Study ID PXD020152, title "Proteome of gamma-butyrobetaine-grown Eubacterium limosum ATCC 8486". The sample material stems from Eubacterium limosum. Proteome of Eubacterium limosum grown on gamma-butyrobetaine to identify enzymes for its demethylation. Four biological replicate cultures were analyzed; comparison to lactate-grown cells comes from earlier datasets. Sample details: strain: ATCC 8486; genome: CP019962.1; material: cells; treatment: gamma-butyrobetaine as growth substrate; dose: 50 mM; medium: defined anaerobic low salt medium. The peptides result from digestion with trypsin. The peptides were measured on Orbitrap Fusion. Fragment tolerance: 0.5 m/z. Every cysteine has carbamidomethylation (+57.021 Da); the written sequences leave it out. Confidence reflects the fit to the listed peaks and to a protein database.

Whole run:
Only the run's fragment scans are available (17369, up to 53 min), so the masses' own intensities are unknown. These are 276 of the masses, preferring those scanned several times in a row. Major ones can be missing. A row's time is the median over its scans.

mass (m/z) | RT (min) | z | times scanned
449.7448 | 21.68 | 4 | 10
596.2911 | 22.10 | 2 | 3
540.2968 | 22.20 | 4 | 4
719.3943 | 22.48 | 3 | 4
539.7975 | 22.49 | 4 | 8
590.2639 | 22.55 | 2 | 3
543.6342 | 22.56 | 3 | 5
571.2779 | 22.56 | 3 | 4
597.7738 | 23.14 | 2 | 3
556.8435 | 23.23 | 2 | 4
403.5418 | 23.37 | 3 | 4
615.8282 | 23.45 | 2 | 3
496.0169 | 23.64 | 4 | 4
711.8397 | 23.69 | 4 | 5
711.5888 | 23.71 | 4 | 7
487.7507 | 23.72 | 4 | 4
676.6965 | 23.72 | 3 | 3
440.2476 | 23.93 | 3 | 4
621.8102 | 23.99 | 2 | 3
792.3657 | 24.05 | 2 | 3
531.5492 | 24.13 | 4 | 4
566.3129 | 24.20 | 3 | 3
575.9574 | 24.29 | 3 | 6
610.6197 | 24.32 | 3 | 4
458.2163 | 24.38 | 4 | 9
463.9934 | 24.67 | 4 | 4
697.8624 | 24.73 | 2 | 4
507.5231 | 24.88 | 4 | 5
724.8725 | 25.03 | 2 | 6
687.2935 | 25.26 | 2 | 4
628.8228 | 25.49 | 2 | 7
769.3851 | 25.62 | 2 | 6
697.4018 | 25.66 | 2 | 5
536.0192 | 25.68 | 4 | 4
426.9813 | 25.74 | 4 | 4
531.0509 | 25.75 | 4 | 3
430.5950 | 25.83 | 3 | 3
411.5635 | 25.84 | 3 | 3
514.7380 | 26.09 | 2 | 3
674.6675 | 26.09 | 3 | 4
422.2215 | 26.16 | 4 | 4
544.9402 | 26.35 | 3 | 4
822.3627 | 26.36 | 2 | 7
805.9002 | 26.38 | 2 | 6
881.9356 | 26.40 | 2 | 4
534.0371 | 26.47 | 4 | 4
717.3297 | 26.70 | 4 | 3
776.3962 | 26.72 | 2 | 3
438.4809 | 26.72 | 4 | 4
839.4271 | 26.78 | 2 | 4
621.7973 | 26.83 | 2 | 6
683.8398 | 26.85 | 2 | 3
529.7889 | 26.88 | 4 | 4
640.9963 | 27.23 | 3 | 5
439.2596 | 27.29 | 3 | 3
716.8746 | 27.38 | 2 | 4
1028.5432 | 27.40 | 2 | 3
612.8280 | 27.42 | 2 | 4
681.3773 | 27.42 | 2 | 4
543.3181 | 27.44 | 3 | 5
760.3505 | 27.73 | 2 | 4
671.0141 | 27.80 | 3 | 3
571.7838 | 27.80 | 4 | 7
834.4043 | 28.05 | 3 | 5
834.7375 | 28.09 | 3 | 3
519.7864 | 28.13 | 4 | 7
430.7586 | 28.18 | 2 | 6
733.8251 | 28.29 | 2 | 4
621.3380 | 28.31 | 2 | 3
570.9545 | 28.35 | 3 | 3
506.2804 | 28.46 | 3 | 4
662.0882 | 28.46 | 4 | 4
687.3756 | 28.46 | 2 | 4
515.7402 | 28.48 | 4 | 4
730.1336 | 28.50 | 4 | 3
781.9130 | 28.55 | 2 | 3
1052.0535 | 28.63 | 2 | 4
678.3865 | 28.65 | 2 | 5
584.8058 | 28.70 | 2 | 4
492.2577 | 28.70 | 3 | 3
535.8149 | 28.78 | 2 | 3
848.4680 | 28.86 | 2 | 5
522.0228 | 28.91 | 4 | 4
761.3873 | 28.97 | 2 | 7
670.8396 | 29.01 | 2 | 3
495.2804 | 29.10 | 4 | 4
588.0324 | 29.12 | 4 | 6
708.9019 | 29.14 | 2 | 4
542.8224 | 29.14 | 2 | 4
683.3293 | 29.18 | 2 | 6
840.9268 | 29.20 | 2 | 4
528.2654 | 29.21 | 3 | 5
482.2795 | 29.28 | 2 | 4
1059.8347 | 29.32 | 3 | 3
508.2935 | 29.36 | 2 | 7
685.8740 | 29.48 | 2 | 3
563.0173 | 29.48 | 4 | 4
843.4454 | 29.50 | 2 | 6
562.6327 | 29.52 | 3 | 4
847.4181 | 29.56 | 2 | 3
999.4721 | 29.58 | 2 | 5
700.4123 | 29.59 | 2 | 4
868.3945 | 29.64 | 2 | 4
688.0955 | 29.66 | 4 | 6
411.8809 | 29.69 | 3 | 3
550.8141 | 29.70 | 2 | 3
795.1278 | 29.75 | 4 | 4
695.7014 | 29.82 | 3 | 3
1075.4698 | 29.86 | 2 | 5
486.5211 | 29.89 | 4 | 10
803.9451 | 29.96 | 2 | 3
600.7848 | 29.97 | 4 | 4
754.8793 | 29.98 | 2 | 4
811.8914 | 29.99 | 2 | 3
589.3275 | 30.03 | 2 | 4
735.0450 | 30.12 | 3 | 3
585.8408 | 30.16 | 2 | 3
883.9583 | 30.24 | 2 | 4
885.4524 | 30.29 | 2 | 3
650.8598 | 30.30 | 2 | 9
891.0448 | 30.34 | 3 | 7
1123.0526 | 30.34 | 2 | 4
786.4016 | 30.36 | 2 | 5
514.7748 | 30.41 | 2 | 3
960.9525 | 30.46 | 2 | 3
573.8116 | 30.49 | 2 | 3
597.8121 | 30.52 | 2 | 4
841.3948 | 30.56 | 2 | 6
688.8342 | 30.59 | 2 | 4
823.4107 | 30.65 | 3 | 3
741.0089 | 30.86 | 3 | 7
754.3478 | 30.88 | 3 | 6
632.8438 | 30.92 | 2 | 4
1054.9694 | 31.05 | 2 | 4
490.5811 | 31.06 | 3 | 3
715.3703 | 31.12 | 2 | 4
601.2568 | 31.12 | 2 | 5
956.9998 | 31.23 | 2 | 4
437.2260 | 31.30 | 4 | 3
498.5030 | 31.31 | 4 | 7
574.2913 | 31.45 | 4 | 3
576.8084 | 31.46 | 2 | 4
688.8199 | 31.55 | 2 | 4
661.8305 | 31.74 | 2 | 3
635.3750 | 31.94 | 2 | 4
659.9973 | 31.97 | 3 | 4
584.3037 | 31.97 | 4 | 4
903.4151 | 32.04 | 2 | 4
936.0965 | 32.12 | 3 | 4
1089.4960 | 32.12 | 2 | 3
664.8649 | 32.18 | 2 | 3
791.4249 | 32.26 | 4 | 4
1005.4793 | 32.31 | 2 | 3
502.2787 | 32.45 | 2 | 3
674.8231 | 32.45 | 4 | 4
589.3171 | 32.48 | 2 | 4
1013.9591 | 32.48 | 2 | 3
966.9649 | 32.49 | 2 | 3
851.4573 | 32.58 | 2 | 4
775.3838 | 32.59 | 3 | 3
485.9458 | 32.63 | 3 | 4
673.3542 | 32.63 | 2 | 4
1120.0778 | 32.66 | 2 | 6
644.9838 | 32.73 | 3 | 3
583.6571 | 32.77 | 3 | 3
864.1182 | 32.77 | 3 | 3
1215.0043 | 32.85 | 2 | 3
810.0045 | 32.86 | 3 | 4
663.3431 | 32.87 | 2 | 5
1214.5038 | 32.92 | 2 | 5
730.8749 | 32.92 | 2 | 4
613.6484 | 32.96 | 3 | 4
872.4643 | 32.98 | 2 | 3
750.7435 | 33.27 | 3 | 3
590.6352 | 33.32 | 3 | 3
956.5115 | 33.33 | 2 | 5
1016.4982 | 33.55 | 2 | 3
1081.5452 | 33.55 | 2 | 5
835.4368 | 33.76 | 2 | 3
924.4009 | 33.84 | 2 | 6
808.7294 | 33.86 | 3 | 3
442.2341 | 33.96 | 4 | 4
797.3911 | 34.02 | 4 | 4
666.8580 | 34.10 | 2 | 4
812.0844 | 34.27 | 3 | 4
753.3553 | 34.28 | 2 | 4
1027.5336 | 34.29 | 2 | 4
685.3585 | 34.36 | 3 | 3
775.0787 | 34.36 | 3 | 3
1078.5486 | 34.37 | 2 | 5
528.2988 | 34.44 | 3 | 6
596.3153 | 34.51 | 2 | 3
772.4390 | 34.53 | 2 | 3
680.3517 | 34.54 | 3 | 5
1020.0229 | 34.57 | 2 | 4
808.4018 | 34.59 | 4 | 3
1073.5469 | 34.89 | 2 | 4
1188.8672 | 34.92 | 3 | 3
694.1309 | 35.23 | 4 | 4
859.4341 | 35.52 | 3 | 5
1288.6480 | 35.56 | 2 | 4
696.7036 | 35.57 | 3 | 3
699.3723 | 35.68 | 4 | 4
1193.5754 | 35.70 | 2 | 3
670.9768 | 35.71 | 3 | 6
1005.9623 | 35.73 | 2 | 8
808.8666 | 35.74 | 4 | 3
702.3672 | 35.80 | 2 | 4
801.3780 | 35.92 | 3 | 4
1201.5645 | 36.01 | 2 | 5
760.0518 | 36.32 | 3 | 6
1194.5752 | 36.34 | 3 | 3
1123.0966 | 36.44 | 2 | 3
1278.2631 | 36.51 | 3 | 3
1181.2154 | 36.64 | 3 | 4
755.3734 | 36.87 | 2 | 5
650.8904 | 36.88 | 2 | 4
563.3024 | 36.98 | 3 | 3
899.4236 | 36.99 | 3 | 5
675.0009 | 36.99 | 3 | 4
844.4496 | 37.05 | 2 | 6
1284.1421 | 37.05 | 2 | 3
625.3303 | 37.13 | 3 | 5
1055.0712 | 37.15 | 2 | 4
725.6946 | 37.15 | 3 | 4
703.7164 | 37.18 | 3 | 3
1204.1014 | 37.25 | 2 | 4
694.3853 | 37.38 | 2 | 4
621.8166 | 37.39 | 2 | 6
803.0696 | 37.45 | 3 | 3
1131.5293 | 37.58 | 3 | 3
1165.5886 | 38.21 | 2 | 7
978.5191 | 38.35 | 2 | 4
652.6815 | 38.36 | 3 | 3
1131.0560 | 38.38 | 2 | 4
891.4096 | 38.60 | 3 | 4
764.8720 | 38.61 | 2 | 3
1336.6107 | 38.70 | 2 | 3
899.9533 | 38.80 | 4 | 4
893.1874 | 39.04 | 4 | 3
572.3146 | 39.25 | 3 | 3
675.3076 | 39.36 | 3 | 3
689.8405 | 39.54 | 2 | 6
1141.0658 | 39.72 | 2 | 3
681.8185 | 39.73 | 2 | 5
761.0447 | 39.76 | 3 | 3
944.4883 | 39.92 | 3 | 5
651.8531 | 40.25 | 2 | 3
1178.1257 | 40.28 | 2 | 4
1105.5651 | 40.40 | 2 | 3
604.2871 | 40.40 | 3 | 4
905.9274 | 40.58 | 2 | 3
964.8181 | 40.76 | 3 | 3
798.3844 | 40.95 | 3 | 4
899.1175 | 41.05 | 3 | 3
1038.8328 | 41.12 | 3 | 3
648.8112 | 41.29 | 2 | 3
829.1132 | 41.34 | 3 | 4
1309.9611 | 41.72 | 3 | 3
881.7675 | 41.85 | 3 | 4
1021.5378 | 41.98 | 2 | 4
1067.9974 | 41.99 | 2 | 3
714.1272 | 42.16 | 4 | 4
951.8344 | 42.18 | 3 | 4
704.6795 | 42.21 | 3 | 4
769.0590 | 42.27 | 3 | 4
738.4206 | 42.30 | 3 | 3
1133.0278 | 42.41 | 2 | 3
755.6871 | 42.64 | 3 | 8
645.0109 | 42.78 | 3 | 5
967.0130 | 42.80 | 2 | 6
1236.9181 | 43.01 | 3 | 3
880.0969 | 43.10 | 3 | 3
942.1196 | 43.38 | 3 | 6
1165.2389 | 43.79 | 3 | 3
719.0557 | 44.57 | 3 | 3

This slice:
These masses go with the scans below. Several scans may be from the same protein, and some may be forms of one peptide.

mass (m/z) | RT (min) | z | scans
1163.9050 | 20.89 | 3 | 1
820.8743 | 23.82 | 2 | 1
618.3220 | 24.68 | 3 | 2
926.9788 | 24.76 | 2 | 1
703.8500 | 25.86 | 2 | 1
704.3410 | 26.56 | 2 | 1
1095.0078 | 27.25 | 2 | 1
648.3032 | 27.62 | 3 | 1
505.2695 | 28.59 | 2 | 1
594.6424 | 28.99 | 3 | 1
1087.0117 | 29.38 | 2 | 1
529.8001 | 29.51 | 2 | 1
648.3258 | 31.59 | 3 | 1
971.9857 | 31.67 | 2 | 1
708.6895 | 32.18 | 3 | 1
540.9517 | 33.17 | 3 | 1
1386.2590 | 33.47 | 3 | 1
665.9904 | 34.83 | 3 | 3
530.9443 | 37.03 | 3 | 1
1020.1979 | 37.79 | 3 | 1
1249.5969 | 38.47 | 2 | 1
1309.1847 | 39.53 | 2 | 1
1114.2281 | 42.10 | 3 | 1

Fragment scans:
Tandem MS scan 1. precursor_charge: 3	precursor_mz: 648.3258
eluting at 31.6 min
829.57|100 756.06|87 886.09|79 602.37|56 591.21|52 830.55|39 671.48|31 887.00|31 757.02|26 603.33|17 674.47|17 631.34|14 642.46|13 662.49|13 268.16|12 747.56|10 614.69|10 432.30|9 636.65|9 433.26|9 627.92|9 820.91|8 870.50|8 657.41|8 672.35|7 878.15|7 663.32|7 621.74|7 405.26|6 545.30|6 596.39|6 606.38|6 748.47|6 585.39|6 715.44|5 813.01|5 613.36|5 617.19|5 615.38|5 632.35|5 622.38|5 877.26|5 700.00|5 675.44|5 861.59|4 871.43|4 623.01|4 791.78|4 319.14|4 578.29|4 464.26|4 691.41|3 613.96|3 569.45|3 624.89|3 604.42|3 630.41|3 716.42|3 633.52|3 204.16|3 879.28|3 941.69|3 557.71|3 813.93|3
Suggested sequence: ATLFYDKDCNLGLLDGK
Certainty: 99%
Interpreted peaks:
  829.57 y8 or y14 2+
  756.06 y13 2+
  886.09 y15 2+
  602.37 y6
  591.21 y15 3+
  671.48 b11 2+
  603.33 y6 iso1
  674.47 y12 2+
  642.46 prec-H2O 3+
  662.49 b11-H2O 2+
  268.16 b3-H2O
  747.56 b13-H2O 2+ or y13-NH3 2+
  614.69 b10 2+
  432.30 y4
  870.50 b15 2+
  545.30 y5
  596.39 b5
  715.44 y7
  813.01 b14 2+
  700.00 b12 2+
  319.14 y3
  578.29 b5-H2O
  716.42 y7 iso1
  204.16 y2

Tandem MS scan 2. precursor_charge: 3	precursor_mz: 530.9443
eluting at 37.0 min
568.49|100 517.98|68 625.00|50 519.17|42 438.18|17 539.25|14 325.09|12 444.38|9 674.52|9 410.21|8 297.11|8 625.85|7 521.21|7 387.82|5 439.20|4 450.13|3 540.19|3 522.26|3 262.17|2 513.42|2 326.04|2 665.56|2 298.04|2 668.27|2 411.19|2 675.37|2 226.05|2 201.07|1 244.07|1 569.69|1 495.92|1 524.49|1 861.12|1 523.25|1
Suggested sequence: ENVLTFIHLFN[Deamidated]DK
Certainty: 90%
Interpreted peaks:
  568.49 y9 2+
  517.98 y8 2+
  625.00 y10 2+
  438.18 b4-H2O
  539.25 b5-H2O
  325.09 b3-H2O
  444.38 y7 2+
  674.52 y11 2+
  387.82 y6 2+
  450.13 y11 3+
  262.17 y2

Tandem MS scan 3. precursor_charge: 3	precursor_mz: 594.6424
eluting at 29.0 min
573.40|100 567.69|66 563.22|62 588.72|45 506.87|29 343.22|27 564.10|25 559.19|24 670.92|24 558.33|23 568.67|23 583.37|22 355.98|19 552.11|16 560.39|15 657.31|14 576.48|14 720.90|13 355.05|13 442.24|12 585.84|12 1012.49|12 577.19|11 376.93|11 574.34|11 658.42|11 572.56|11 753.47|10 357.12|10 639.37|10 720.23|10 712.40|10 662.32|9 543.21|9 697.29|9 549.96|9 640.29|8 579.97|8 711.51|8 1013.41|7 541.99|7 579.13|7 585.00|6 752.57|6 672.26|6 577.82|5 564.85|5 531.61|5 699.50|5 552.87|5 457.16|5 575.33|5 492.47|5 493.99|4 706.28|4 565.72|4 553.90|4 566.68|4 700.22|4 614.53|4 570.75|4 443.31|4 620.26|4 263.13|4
Suggested sequence: ATHVCSAWVLNTVPAR
Certainty: 90%
Interpreted peaks:
  563.22 b10 2+
  588.72 prec-H2O 3+
  506.87 b9 2+
  343.22 y3
  670.92 b12 2+
  657.31 y6
  442.24 y4
  1012.49 b9
  753.47 y7-NH3
  639.37 y6-H2O
  720.23 b13 2+
  543.21 y5
  1013.41 b9 iso1
  457.16 b8 2+
  443.31 y4 iso1
  620.26 b11 2+

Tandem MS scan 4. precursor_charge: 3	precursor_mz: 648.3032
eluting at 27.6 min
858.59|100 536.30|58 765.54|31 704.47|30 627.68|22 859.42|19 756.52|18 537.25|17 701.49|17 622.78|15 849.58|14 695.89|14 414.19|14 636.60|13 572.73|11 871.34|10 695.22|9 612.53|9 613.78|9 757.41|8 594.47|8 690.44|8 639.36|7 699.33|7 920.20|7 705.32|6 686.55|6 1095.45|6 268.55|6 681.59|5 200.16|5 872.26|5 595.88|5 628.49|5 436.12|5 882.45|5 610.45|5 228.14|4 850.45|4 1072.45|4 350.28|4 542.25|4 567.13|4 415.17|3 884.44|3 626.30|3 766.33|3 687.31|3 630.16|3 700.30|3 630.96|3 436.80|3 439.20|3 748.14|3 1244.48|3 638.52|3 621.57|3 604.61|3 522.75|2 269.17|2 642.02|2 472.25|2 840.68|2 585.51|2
Suggested sequence: NLWQTGKDEN[Deamidated]GYPTYR
Certainty: 98%
Interpreted peaks:
  858.59 y14 2+
  536.30 y4
  765.54 y13 2+
  704.47 b12 2+
  756.52 y13-H2O 2+ or y6
  537.25 y4 iso1
  701.49 y12 2+
  622.78 b11 2+ or y10 2+
  849.58 y14-H2O 2+
  414.19 b3
  572.73 y14 3+
  871.34 y7
  695.22 b12-H2O 2+
  594.47 b10 2+
  699.33 y5
  200.16 a2
  872.26 y7 iso1
  228.14 b2
  1072.45 b9
  350.28 y5 2+
  542.25 b4
  415.17 b3 iso1
  626.30 b5-NH3
  439.20 y3
  1244.48 b11
  472.25 b8 2+

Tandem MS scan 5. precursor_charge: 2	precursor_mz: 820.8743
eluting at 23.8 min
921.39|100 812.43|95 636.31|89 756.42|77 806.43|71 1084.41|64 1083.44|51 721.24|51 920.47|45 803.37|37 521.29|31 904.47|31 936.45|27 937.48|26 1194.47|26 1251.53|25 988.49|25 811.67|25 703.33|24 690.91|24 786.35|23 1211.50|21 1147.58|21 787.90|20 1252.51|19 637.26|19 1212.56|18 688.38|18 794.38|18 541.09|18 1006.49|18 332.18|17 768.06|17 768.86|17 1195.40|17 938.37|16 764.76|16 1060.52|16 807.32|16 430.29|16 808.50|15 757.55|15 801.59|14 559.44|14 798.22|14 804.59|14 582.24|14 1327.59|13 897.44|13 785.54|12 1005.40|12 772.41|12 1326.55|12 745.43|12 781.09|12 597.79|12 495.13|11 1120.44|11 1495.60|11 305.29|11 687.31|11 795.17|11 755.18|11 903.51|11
Suggested sequence: LSNDQYNGIDTDASK
Certainty: 99%
Interpreted peaks:
  636.31 y6
  806.43 y8
  1083.44 y10
  721.24 b6 or y13 2+
  920.47 y9
  521.29 y5
  988.49 b9-NH3
  703.33 b6-H2O
  1211.50 y11
  637.26 y6 iso1
  1212.56 y11 iso1
  807.32 y8 iso1
  430.29 b4
  1005.40 b9
  1326.55 y12
  1120.44 b10
  305.29 y3

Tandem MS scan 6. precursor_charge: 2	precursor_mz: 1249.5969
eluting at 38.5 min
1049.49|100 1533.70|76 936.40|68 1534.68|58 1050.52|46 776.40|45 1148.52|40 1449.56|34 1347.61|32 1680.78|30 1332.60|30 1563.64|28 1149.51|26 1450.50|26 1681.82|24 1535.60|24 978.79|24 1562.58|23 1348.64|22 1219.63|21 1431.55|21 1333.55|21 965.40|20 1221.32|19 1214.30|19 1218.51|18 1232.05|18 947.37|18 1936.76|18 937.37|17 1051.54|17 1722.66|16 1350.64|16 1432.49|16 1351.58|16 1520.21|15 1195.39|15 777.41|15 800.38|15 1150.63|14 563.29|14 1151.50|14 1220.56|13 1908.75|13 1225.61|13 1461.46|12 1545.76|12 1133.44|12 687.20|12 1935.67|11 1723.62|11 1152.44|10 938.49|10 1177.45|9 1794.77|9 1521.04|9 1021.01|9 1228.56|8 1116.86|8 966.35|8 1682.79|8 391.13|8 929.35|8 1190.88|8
Suggested sequence: EETETDLFGEQAVLCGGVTALMK
Certainty: 99%
Interpreted peaks:
  1049.49 y10
  1533.70 y15
  936.40 y9
  1534.68 y15 iso1
  1050.52 y10 iso1
  776.40 y8
  1148.52 y11
  1449.56 b13
  1347.61 y13
  1680.78 y16
  1149.51 y11 iso1
  1450.50 b13 iso1
  1681.82 y16 iso1
  1562.58 b14
  1348.64 y13 iso1
  1219.63 y12
  1431.55 b13-H2O
  965.40 b8
  947.37 b8-H2O
  1722.66 b15
  1350.64 b12
  1432.49 b13-H2O iso1
  1351.58 b12 iso1
  777.41 y8 iso1
  800.38 b7-H2O
  563.29 y5
  1220.56 y12 iso1
  1908.75 y18
  1133.44 b10-H2O
  687.20 b6-H2O
  1935.67 b18
  1723.62 b15 iso1
  966.35 b8 iso1
  391.13 y3

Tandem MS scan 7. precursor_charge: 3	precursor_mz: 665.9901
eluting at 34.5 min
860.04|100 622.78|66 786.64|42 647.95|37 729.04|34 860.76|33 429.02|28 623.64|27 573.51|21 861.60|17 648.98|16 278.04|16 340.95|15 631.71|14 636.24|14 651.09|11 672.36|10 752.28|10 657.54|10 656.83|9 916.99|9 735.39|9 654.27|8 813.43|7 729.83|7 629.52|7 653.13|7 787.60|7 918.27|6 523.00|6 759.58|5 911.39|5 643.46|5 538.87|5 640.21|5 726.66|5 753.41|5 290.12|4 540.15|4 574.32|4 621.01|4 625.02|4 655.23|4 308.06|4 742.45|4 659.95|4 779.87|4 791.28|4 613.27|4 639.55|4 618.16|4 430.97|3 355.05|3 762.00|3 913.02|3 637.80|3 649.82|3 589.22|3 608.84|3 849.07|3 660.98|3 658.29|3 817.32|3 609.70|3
Suggested sequence: YNFDLVVNFAAESHVDR
Certainty: 99%
Interpreted peaks:
  860.04 y15 2+
  622.78 y11 2+
  786.64 y14 2+
  729.04 y13 2+
  573.51 y10 2+
  278.04 b2
  636.24 b5-NH3
  672.36 y12 2+
  752.28 b6
  916.99 y16 2+
  813.43 y7
  653.13 b5
  911.39 b16 2+
  753.41 b6 iso1
  290.12 y2
  540.15 b4
  613.27 y5

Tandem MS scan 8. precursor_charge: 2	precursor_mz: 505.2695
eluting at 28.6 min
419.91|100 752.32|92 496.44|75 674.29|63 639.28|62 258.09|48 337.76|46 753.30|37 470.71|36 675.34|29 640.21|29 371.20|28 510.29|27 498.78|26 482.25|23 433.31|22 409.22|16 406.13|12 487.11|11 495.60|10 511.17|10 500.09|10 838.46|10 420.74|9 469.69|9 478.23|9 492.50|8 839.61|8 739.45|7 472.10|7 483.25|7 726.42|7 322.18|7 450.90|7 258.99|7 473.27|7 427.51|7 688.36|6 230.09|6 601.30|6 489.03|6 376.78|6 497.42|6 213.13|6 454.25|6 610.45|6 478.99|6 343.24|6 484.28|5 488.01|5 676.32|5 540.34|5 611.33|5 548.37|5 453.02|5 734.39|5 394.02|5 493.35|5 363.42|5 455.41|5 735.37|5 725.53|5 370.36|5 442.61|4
Suggested sequence: SGILETSFR
Certainty: 99%
Interpreted peaks:
  752.32 y6
  496.44 prec-H2O 2+
  639.28 y5
  258.09 b3
  753.30 y6 iso1
  640.21 y5 iso1
  371.20 b4
  510.29 y4
  482.25 b5-H2O
  433.31 y7 2+
  409.22 y3
  511.17 y4 iso1
  483.25 b5-H2O iso1
  322.18 y2
  688.36 b7
  230.09 a3
  601.30 b6
  343.24 a4
  734.39 y6-H2O

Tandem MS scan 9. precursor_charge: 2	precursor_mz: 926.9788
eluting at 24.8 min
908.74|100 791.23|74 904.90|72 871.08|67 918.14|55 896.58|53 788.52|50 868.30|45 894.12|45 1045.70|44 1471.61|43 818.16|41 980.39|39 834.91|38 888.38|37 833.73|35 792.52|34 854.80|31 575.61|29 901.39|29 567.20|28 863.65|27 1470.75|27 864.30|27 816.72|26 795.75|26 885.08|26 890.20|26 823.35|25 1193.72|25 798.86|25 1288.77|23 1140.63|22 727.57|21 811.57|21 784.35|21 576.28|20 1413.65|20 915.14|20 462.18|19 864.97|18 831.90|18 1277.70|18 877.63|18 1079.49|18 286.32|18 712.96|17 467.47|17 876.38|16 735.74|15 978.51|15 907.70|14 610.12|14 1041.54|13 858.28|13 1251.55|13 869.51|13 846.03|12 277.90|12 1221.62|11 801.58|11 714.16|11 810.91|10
Suggested sequence: VAVIGYGSQGHAHALNMK
Certainty: 99%
Interpreted peaks:
  918.14 prec-H2O 2+
  788.52 b16 2+
  792.52 y15 2+
  1470.75 y14
  1193.72 y11
  1140.63 b12
  784.35 y7
  576.28 y5
  1413.65 y13
  1277.70 b13
  877.63 y17 2+
  978.51 y9

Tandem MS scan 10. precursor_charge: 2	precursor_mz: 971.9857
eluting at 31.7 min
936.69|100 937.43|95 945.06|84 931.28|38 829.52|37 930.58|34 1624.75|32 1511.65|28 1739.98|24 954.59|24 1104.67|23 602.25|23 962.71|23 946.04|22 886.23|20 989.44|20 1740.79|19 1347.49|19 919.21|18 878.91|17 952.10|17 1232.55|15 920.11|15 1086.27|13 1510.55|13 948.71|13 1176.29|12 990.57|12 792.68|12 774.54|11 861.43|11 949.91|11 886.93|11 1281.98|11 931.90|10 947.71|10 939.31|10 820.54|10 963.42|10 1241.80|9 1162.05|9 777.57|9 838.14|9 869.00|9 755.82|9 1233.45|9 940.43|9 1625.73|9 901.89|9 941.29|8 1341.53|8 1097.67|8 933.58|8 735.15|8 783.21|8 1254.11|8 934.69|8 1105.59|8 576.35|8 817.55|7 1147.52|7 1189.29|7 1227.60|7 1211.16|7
The same neutral mass as scan 1, in a different charge state and at about the same time. The peaks in common include that scan's y6, y13 2+ and y15 2+.
Suggested sequence: ATLFYDKDCNLGLLDGK
Certainty: 99%
Interpreted peaks:
  936.69 y16 2+
  937.43 b8-NH3
  829.52 y8
  1624.75 b14
  1511.65 b13
  954.59 b8
  1104.67 y10
  602.25 y6
  886.23 y15 2+
  989.44 y9
  1347.49 y12
  1232.55 y11
  1510.55 y13
  990.57 y9 iso1
  755.82 y13 2+
  1233.45 y11 iso1
  1625.73 b14 iso1
  1341.53 b11
  1105.59 y10 iso1

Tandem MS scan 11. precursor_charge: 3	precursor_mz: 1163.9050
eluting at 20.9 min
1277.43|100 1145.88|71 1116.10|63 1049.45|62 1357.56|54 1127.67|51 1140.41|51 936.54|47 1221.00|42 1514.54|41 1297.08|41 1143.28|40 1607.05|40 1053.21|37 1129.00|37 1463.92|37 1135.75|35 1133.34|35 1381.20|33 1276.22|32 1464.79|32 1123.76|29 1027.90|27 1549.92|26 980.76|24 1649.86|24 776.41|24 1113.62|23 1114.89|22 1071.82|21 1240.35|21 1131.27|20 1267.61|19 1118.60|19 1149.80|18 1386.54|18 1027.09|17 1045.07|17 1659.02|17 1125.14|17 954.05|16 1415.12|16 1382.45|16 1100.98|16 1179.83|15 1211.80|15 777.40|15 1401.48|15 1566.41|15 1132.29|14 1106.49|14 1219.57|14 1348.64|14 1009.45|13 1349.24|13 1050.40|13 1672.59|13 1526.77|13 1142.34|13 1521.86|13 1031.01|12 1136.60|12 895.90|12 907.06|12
Suggested sequence: SGILETSFREETETDLFGEQAVLCGGVTALMK picked at isotope +1
Certainty: 80%
Other possibilities: SGILETSFREETETDLFGEQ[Deamidated]AVLCGGVTALMK (prob. 10%)
The extra dalton could be deamidation or an isotope peak.
Interpreted peaks (first sequence):
  1277.43 b23 2+
  1049.45 y10
  1357.56 b24 2+
  936.54 y9
  1221.00 b22 2+
  1514.54 b28 2+
  1463.92 b27 2+
  1135.75 b20 2+
  1549.92 b29 2+
  776.41 y8
  1071.82 b19 2+
  1211.80 b22-H2O 2+
  777.40 y8 iso1
  1401.48 y25 2+
  1219.57 y12
  1050.40 y10 iso1
  895.90 b16-H2O 2+

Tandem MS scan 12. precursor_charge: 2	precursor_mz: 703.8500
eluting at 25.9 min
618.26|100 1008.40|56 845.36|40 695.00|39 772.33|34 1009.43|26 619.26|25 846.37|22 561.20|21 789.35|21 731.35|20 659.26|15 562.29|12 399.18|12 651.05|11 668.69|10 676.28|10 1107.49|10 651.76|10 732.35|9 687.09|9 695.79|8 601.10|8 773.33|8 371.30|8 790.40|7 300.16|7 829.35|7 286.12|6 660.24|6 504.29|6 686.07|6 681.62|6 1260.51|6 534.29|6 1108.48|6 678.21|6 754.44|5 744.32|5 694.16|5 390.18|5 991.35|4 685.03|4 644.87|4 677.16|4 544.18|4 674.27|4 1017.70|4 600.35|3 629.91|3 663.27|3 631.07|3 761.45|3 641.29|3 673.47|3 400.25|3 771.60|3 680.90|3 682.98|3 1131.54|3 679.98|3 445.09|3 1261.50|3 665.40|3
Suggested sequence: LGEVYNIGGNNEK
Certainty: 99%
Interpreted peaks:
  618.26 y6
  1008.40 y9
  845.36 y8
  695.00 prec-H2O 2+
  772.33 b7-NH3
  1009.43 y9 iso1
  619.26 y6 iso1
  561.20 y5
  789.35 b7
  731.35 y7
  659.26 b6-NH3
  399.18 b4
  676.28 b6
  1107.49 y10
  732.35 y7 iso1
  773.33 b7-NH3 iso1
  371.30 a4
  790.40 b7 iso1
  300.16 b3
  829.35 b8-NH3
  660.24 b6-NH3 iso1
  504.29 y4
  1260.51 b12
  534.29 a5
  1108.48 y10 iso1
  390.18 y3
  991.35 y9-NH3
  677.16 b6 iso1
  761.45 a7
  400.25 b4 iso1
  1131.54 b11
  1261.50 b12 iso1

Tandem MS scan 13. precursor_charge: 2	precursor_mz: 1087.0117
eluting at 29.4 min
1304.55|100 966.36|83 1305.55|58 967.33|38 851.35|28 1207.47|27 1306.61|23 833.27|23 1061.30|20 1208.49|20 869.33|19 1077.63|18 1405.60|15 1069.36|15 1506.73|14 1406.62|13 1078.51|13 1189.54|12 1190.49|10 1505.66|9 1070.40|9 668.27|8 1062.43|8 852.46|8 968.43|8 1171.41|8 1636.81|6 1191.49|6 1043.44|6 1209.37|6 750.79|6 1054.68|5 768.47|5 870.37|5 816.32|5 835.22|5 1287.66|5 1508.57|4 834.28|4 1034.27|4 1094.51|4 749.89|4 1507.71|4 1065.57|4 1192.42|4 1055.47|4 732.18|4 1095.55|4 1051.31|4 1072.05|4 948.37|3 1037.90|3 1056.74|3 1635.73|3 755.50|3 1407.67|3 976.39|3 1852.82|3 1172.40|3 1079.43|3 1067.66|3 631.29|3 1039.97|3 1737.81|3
Suggested sequence: TGMFTETTPIQPNSPYSSSK
Certainty: 99%
Interpreted peaks:
  1304.55 y12
  966.36 y9 or b9
  1305.55 y12 iso1
  851.35 y8-H2O or b8-H2O
  1207.47 b11 or y11
  1061.30 b10-H2O
  869.33 b8 or y8
  1405.60 y13
  1506.73 y14
  1406.62 y13 iso1
  1189.54 y11-H2O or b11-H2O
  1505.66 b14
  668.27 y6
  1062.43 b10-H2O iso1
  1094.51 y10
  1507.71 y14 iso1
  1095.55 y10 iso1
  1635.73 y15
  1852.82 b17
  1079.43 b10
  1737.81 a16

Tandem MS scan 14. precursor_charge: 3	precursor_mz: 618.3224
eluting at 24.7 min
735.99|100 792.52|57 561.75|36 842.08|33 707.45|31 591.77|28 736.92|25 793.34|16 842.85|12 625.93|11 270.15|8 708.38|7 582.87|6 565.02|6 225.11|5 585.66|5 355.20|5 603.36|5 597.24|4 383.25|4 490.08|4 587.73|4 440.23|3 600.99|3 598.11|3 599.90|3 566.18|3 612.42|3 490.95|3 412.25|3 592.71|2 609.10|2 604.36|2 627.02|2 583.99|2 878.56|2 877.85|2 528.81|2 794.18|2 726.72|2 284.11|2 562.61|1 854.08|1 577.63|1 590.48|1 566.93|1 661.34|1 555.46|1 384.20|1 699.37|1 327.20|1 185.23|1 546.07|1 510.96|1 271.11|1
Suggested sequence: VAVIGYGSQGHAHALNMK
Certainty: 99%
Interpreted peaks:
  735.99 y14 2+
  792.52 y15 2+
  561.75 y16 3+ or b12-H2O 2+
  842.08 y16 2+
  707.45 y13 2+
  625.93 y12 2+
  270.15 b3
  355.20 a4
  603.36 b6
  597.24 y11 2+
  383.25 b4
  440.23 b5
  612.42 prec-H2O 3+
  604.36 b6 iso1
  384.20 b4 iso1

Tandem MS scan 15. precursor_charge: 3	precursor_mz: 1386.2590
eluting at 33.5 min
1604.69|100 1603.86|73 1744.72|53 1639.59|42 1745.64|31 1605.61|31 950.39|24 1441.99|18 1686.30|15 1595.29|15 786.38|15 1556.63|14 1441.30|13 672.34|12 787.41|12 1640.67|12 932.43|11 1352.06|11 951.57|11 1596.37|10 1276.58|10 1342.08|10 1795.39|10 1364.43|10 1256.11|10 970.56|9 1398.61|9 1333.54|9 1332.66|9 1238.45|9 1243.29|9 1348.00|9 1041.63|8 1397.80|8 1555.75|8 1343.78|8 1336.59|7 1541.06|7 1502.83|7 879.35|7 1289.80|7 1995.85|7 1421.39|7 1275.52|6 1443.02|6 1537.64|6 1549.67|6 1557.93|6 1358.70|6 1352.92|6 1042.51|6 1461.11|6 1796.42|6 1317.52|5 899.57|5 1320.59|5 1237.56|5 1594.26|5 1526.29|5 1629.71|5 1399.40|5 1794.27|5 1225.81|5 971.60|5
Suggested sequence: EGMSYTPLAPEVSEDCTQ[Deamidated]CGECVSACPVAAINPDDPTK
Certainty: 75%
Other possibilities: EGMSYTPLAPEVSEDCTQCGECVSACPVAAINPDDPTK picked at isotope +1 (prob. 10%)
The extra dalton could be deamidation or an isotope peak.
Interpreted peaks (first sequence):
  1603.86 y29 2+
  1744.72 y32 2+
  1639.59 y30 2+
  950.39 b9
  1441.99 y26 2+
  1686.30 b31 2+
  1595.29 y29-H2O 2+
  786.38 y7
  672.34 y6
  932.43 b9-H2O
  951.57 b9 iso1
  1795.39 y33 2+
  970.56 y9
  1333.54 y24 2+
  1243.29 b22-H2O 2+
  1041.63 y10
  1397.80 y13
  1555.75 y15 or y28 2+
  879.35 b8
  1275.52 b12
  1537.64 y15-H2O
  1549.67 b28-H2O 2+
  1042.51 y10 iso1
  899.57 y8
  1237.56 y12
  1594.26 b29 2+
  1629.71 b30 2+
  971.60 y9 iso1

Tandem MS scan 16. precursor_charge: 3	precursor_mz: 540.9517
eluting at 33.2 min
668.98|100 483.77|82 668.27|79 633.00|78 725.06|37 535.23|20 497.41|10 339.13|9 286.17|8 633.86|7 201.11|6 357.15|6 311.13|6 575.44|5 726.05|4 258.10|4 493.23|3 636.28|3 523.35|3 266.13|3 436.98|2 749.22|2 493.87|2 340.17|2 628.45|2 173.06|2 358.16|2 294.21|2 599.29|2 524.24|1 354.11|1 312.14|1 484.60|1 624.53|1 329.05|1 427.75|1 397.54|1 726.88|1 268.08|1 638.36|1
Suggested sequence: GDIADRPFINDLFK
Certainty: 99%
Interpreted peaks:
  483.77 y12 3+
  668.27 y11 2+
  633.00 y10 2+
  725.06 y12 2+
  535.23 prec-H2O 3+
  497.41 y8 2+
  339.13 b4-H2O
  286.17 b3
  357.15 b4
  575.44 y9 2+
  258.10 a3
  493.23 b9 2+
  636.28 y5
  436.98 b8 2+
  749.22 y6
  358.16 b4 iso1

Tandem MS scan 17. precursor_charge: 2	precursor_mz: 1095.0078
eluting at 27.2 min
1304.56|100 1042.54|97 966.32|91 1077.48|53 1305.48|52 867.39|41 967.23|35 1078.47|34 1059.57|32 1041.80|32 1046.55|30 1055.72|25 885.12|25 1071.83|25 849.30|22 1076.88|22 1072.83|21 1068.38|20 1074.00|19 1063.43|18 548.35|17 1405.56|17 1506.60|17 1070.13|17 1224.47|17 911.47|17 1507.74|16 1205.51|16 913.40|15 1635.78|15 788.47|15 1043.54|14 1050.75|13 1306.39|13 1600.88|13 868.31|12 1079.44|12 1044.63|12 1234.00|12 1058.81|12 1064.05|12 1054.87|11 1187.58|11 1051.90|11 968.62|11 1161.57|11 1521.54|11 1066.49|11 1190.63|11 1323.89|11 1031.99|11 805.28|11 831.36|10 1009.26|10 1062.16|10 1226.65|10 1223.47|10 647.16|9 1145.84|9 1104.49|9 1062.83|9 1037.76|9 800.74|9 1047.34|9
Relative to scan 13, this peptide measures about 15.99 Da heavier. The peaks in common include scan 13's y12, y13, y14 and y15. Moved by the same mass: that scan's b14 to 1521.54.
Suggested sequence: TGM[Oxidation]FTETTPIQPNSPYSSSK
Certainty: 90%
Interpreted peaks:
  1304.56 y12
  966.32 y9
  1305.48 y12 iso1
  867.39 b8-H2O
  967.23 y9 iso1
  885.12 b8
  1405.56 y13
  1506.60 y14
  1507.74 y14 iso1
  1205.51 b11-H2O
  1635.78 y15
  868.31 b8-H2O iso1
  1521.54 b14
  1223.47 b11

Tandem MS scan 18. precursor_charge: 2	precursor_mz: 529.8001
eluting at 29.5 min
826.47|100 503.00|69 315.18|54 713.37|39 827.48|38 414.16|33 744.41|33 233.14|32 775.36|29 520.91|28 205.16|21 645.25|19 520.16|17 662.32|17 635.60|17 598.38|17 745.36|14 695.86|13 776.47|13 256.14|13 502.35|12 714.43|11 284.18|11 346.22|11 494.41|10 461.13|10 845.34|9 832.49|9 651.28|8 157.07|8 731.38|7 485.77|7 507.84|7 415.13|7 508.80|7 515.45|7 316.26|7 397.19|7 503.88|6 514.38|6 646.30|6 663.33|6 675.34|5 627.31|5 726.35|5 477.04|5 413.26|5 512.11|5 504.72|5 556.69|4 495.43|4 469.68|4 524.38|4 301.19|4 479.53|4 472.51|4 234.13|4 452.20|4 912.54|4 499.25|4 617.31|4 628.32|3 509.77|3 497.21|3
Suggested sequence: TMLDAIVPAK
Certainty: 99%
Interpreted peaks:
  826.47 y8
  315.18 y3
  713.37 y7
  827.48 y8 iso1
  414.16 y4
  744.41 b7
  233.14 b2
  520.91 prec-H2O 2+
  205.16 a2
  645.25 b6
  598.38 y6
  745.36 b7 iso1
  714.43 y7 iso1
  346.22 b3
  461.13 b4
  415.13 y4 iso1
  397.19 y4-NH3
  646.30 b6 iso1
  627.31 b6-H2O
  726.35 b7-H2O
  912.54 b9
  617.31 a6

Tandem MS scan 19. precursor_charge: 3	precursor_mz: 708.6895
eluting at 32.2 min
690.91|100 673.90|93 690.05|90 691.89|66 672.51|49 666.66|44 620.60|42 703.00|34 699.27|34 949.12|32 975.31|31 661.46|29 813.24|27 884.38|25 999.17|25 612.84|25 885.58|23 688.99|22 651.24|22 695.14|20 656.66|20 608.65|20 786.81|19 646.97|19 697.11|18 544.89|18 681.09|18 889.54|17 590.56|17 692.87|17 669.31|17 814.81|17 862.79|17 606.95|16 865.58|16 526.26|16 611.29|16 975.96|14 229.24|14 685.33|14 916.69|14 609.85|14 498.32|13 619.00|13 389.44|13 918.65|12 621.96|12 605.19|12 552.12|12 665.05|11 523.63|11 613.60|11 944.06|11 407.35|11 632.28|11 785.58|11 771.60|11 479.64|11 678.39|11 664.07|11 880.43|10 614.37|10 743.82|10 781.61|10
Compared with scan 7, this peptide measures about 128.10 Da heavier. Shared peaks include that scan's y7 and y12 2+. Shifted by that mass, divided by the ion's charge: that scan's b6 to 880.43 (b7 here), b16 2+ to 975.31 (b17 2+ here).
Suggested sequence: KYNFDLVVNFAAESHVDR
Certainty: 99%
Interpreted peaks:
  672.51 y12 2+
  620.60 b10 2+
  703.00 prec-H2O 3+
  975.31 b17 2+
  813.24 y7
  884.38 y8
  526.26 y4
  880.43 b7

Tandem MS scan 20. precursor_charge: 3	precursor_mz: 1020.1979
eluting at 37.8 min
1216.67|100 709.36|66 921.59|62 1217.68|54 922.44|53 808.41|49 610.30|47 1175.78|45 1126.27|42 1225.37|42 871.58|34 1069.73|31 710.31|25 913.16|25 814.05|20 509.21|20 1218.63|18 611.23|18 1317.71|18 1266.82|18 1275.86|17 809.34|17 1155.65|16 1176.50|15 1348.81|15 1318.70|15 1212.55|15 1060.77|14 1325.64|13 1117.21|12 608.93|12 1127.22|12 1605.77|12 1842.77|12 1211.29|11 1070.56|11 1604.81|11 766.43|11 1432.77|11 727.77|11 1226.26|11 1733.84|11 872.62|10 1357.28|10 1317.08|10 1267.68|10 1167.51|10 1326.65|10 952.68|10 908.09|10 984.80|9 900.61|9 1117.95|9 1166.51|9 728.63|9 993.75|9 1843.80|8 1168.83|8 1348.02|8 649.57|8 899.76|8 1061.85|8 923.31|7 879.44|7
Suggested sequence: IPSKPENIFEGIEGDDTPVVLVVTYGNR
Certainty: 99%
Interpreted peaks:
  1216.67 y11
  709.36 y6
  921.59 y8
  1217.68 y11 iso1
  808.41 y7
  610.30 y5
  1175.78 b22 2+
  1126.27 b21 2+
  1225.37 b23 2+
  871.58 b16 2+
  1069.73 b20 2+
  710.31 y6 iso1
  913.16 b17-H2O 2+
  814.05 b15 2+
  509.21 y4
  611.23 y5 iso1
  1317.71 y12
  1266.82 b24-H2O 2+
  1275.86 b24 2+
  809.34 y7 iso1
  1155.65 b10
  1318.70 y12 iso1
  1212.55 b11
  1060.77 b20-H2O 2+
  1325.64 b12
  1117.21 b21-H2O 2+
  608.93 y11 2+
  1605.77 y15 iso1
  1842.77 b17
  1604.81 y15
  766.43 b7
  1432.77 y13
  1733.84 y16
  1357.28 b25 2+
  1317.08 y24 2+
  1326.65 b12 iso1
  952.68 y18 2+
  1843.80 b17 iso1
  1348.02 b25-H2O 2+
  879.44 b8

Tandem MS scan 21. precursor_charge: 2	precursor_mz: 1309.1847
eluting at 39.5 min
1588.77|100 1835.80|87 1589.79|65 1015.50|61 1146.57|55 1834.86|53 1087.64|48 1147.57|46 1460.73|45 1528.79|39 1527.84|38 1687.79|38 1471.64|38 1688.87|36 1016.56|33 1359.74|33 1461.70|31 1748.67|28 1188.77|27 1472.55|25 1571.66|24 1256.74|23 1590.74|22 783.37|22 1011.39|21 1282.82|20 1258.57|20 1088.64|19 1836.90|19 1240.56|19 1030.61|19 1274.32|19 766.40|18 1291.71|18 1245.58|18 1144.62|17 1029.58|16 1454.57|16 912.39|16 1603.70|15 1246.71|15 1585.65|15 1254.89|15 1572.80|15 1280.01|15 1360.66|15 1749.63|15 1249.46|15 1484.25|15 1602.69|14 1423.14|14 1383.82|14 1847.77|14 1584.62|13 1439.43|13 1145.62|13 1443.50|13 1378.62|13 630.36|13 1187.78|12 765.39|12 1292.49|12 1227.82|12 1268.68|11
Suggested sequence: SIENPEIFVQTNVMGTQVLLDAAK
Certainty: 90%
Interpreted peaks:
  1588.77 y15
  1589.79 y15 iso1
  1015.50 y10
  1146.57 y11
  1834.86 y17
  1087.64 y20 2+
  1147.57 y11 iso1
  1460.73 y14
  1687.79 y16
  1471.64 b13
  1688.87 y16 iso1
  1016.56 y10 iso1
  1359.74 y13
  1461.70 y14 iso1
  1472.55 b13 iso1
  783.37 b7
  1011.39 b9-H2O
  1258.57 b11
  1240.56 b11-H2O
  766.40 b7-NH3
  1245.58 y12
  1144.62 y21 2+
  1029.58 b9
  1454.57 b13-NH3
  912.39 b8-H2O
  1603.70 b14 iso1
  1246.71 y12 iso1
  1585.65 b14-NH3
  1360.66 y13 iso1
  1602.69 b14
  1584.62 b14-H2O
  630.36 y6
  765.39 b7-H2O

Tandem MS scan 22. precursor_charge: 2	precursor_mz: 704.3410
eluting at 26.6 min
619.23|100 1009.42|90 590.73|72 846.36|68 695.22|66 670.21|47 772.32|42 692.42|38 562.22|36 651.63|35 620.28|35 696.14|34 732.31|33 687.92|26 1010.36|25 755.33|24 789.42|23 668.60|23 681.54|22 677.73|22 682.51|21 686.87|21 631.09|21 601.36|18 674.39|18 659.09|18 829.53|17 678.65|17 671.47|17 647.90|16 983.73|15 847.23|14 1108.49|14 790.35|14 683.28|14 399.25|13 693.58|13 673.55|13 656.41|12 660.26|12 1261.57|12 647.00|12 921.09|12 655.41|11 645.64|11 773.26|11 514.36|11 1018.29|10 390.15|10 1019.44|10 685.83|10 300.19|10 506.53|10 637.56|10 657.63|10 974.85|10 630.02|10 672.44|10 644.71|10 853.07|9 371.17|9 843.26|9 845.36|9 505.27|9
Against scan 12, this peptide measures about 0.98 Da heavier. Recurring here: scan 12's b3, b4, b7 and y3.
Suggested sequence: LGEVYNIGGN[Deamidated]NEK
Certainty: 85%
Other possibilities: LGEVYN[Deamidated]IGGNNEK (prob. 5%)
The peaks do not settle the modification site.
Interpreted peaks (first sequence):
  619.23 y6
  1009.42 y9
  846.36 y8
  695.22 prec-H2O 2+
  772.32 b7-NH3
  562.22 y5 or b5
  620.28 y6 iso1
  732.31 y7
  1010.36 y9 iso1
  789.42 b7
  647.90 y12 2+
  847.23 y8 iso1
  1108.49 y10
  790.35 b7 iso1
  399.25 b4
  1261.57 b12
  773.26 b7-NH3 iso1
  390.15 y3
  300.19 b3
  371.17 a4
  505.27 y4

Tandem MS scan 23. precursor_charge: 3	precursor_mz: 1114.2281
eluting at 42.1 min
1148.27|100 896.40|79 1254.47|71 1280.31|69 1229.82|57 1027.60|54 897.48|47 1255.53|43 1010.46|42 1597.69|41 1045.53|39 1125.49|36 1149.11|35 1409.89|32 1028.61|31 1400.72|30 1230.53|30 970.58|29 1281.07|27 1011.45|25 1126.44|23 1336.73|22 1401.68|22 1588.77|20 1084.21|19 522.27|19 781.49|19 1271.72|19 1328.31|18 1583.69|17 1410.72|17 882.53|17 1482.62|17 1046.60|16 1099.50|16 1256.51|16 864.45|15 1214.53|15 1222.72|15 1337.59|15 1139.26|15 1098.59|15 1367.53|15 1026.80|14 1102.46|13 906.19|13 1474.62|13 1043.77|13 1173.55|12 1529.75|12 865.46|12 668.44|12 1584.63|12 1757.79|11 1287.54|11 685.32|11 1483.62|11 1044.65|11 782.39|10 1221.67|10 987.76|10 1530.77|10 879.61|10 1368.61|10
Suggested sequence: IVNLDLLTYAGNLENLTDIEDNPNYEFVK picked at isotope +1
Certainty: 98%
Interpreted peaks:
  1148.27 y20 2+
  896.40 y7
  1254.47 y10
  1280.31 y22 2+
  1229.82 y21 2+
  897.48 y7 iso1
  1255.53 y10 iso1
  1010.46 y8
  1597.69 b28 2+
  1045.53 b9
  1125.49 y9
  1409.89 b25 2+
  1400.72 b13
  970.58 y16 2+
  1011.45 y8 iso1
  1126.44 y9 iso1
  1336.73 y23 2+
  1401.68 b13 iso1
  1084.21 y18 2+
  522.27 y4
  781.49 b7
  1328.31 b24 2+
  1583.69 y13
  882.53 b8
  1482.62 y12
  1046.60 b9 iso1
  864.45 b8-H2O
  1222.72 b22 2+
  1098.59 b10-H2O
  1367.53 y11
  1026.80 y17 2+
  906.19 y15 2+
  1474.62 b26 2+
  1043.77 b19 2+
  1173.55 b11
  1529.75 b14
  668.44 b6
  1584.63 y13 iso1
  1287.54 b12
  685.32 y5
  1483.62 y12 iso1
  782.39 b7 iso1
  1530.77 b14 iso1
  1368.61 y11 iso1

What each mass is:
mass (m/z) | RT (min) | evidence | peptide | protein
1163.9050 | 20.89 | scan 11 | SGILETSFREETETDLFGEQAVLCGGVTALMK picked at isotope +1 (uncertain) | ilvC
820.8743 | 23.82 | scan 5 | LSNDQYNGIDTDASK | dTDP-glucose 4,6-dehydratase (A0AAC9QSZ8)
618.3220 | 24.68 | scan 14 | VAVIGYGSQGHAHALNMK | ilvC
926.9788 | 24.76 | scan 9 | VAVIGYGSQGHAHALNMK | ilvC
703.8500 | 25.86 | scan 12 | LGEVYNIGGNNEK | dTDP-glucose 4,6-dehydratase (A0AAC9QSZ8)
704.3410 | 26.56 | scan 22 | LGEVYNIGGN[Deamidated]NEK (site uncertain) | dTDP-glucose 4,6-dehydratase (A0AAC9QSZ8)
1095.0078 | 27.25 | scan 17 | TGM[Oxidation]FTETTPIQPNSPYSSSK | dTDP-glucose 4,6-dehydratase (A0AAC9QSZ8)
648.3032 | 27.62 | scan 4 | NLWQTGKDEN[Deamidated]GYPTYR | dTDP-glucose 4,6-dehydratase (A0AAC9QSZ8)
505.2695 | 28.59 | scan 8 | SGILETSFR | ilvC
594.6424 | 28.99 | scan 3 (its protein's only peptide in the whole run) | ATHVCSAWVLNTVPAR | YigZ family protein (A0ABT5UPV9) (rests on one peptide)
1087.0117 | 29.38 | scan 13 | TGMFTETTPIQPNSPYSSSK | dTDP-glucose 4,6-dehydratase (A0AAC9QSZ8)
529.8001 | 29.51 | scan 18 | TMLDAIVPAK | phosphoenolpyruvate--glycerone phosphotransferase (A0AAC9W3Y5)
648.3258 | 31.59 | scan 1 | ATLFYDKDCNLGLLDGK | ilvC
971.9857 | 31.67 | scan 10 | ATLFYDKDCNLGLLDGK | ilvC
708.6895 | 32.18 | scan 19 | KYNFDLVVNFAAESHVDR | dTDP-glucose 4,6-dehydratase (A0AAC9QSZ8)
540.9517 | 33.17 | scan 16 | GDIADRPFINDLFK | dTDP-glucose 4,6-dehydratase (A0AAC9QSZ8)
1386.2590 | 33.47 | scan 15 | EGMSYTPLAPEVSEDCTQ[Deamidated]CGECVSACPVAAINPDDPTK (uncertain) | EFR1 family ferrodoxin (A0AAC9W5A0)
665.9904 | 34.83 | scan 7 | YNFDLVVNFAAESHVDR | dTDP-glucose 4,6-dehydratase (A0AAC9QSZ8)
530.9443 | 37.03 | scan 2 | ENVLTFIHLFN[Deamidated]DK | phosphoenolpyruvate--glycerone phosphotransferase (A0AAC9W3Y5)
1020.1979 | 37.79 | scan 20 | IPSKPENIFEGIEGDDTPVVLVVTYGNR | EFR1 family ferrodoxin (A0AAC9W5A0)
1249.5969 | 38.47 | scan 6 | EETETDLFGEQAVLCGGVTALMK | ilvC
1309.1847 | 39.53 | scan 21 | SIENPEIFVQTNVMGTQVLLDAAK | dTDP-glucose 4,6-dehydratase (A0AAC9QSZ8)
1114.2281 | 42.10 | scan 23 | IVNLDLLTYAGNLENLTDIEDNPNYEFVK picked at isotope +1 | dTDP-glucose 4,6-dehydratase (A0AAC9QSZ8)

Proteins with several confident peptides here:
- Scans 1, 6, 8, 9, 10, 11 and 14: 5 peptides of Ketol-acid reductoisomerase (NADP(+)) (ilvC, A0A0U3G7G1). These scans cover residues 2-18, 20-37 and 177-208 of its 329 residues.
- Scans 2 and 18: 2 peptides of phosphoenolpyruvate--glycerone phosphotransferase (B2M23_14010, A0AAC9W3Y5). These scans cover residues 6-18 and 129-138 of its 213 residues.
- Scans 4, 5, 7, 12, 13, 16, 17, 19, 21, 22 and 23: 9 peptides of dTDP-glucose 4,6-dehydratase (B2M23_07230, A0AAC9QSZ8). These scans cover residues 30-130, 150-169, 250-262 and 279-293 of its 368 residues.
- Scans 15 and 20: 2 peptides of EFR1 family ferrodoxin (B2M23_19740, A0AAC9W5A0). These scans cover residues 64-91 and 171-208 of its 262 residues.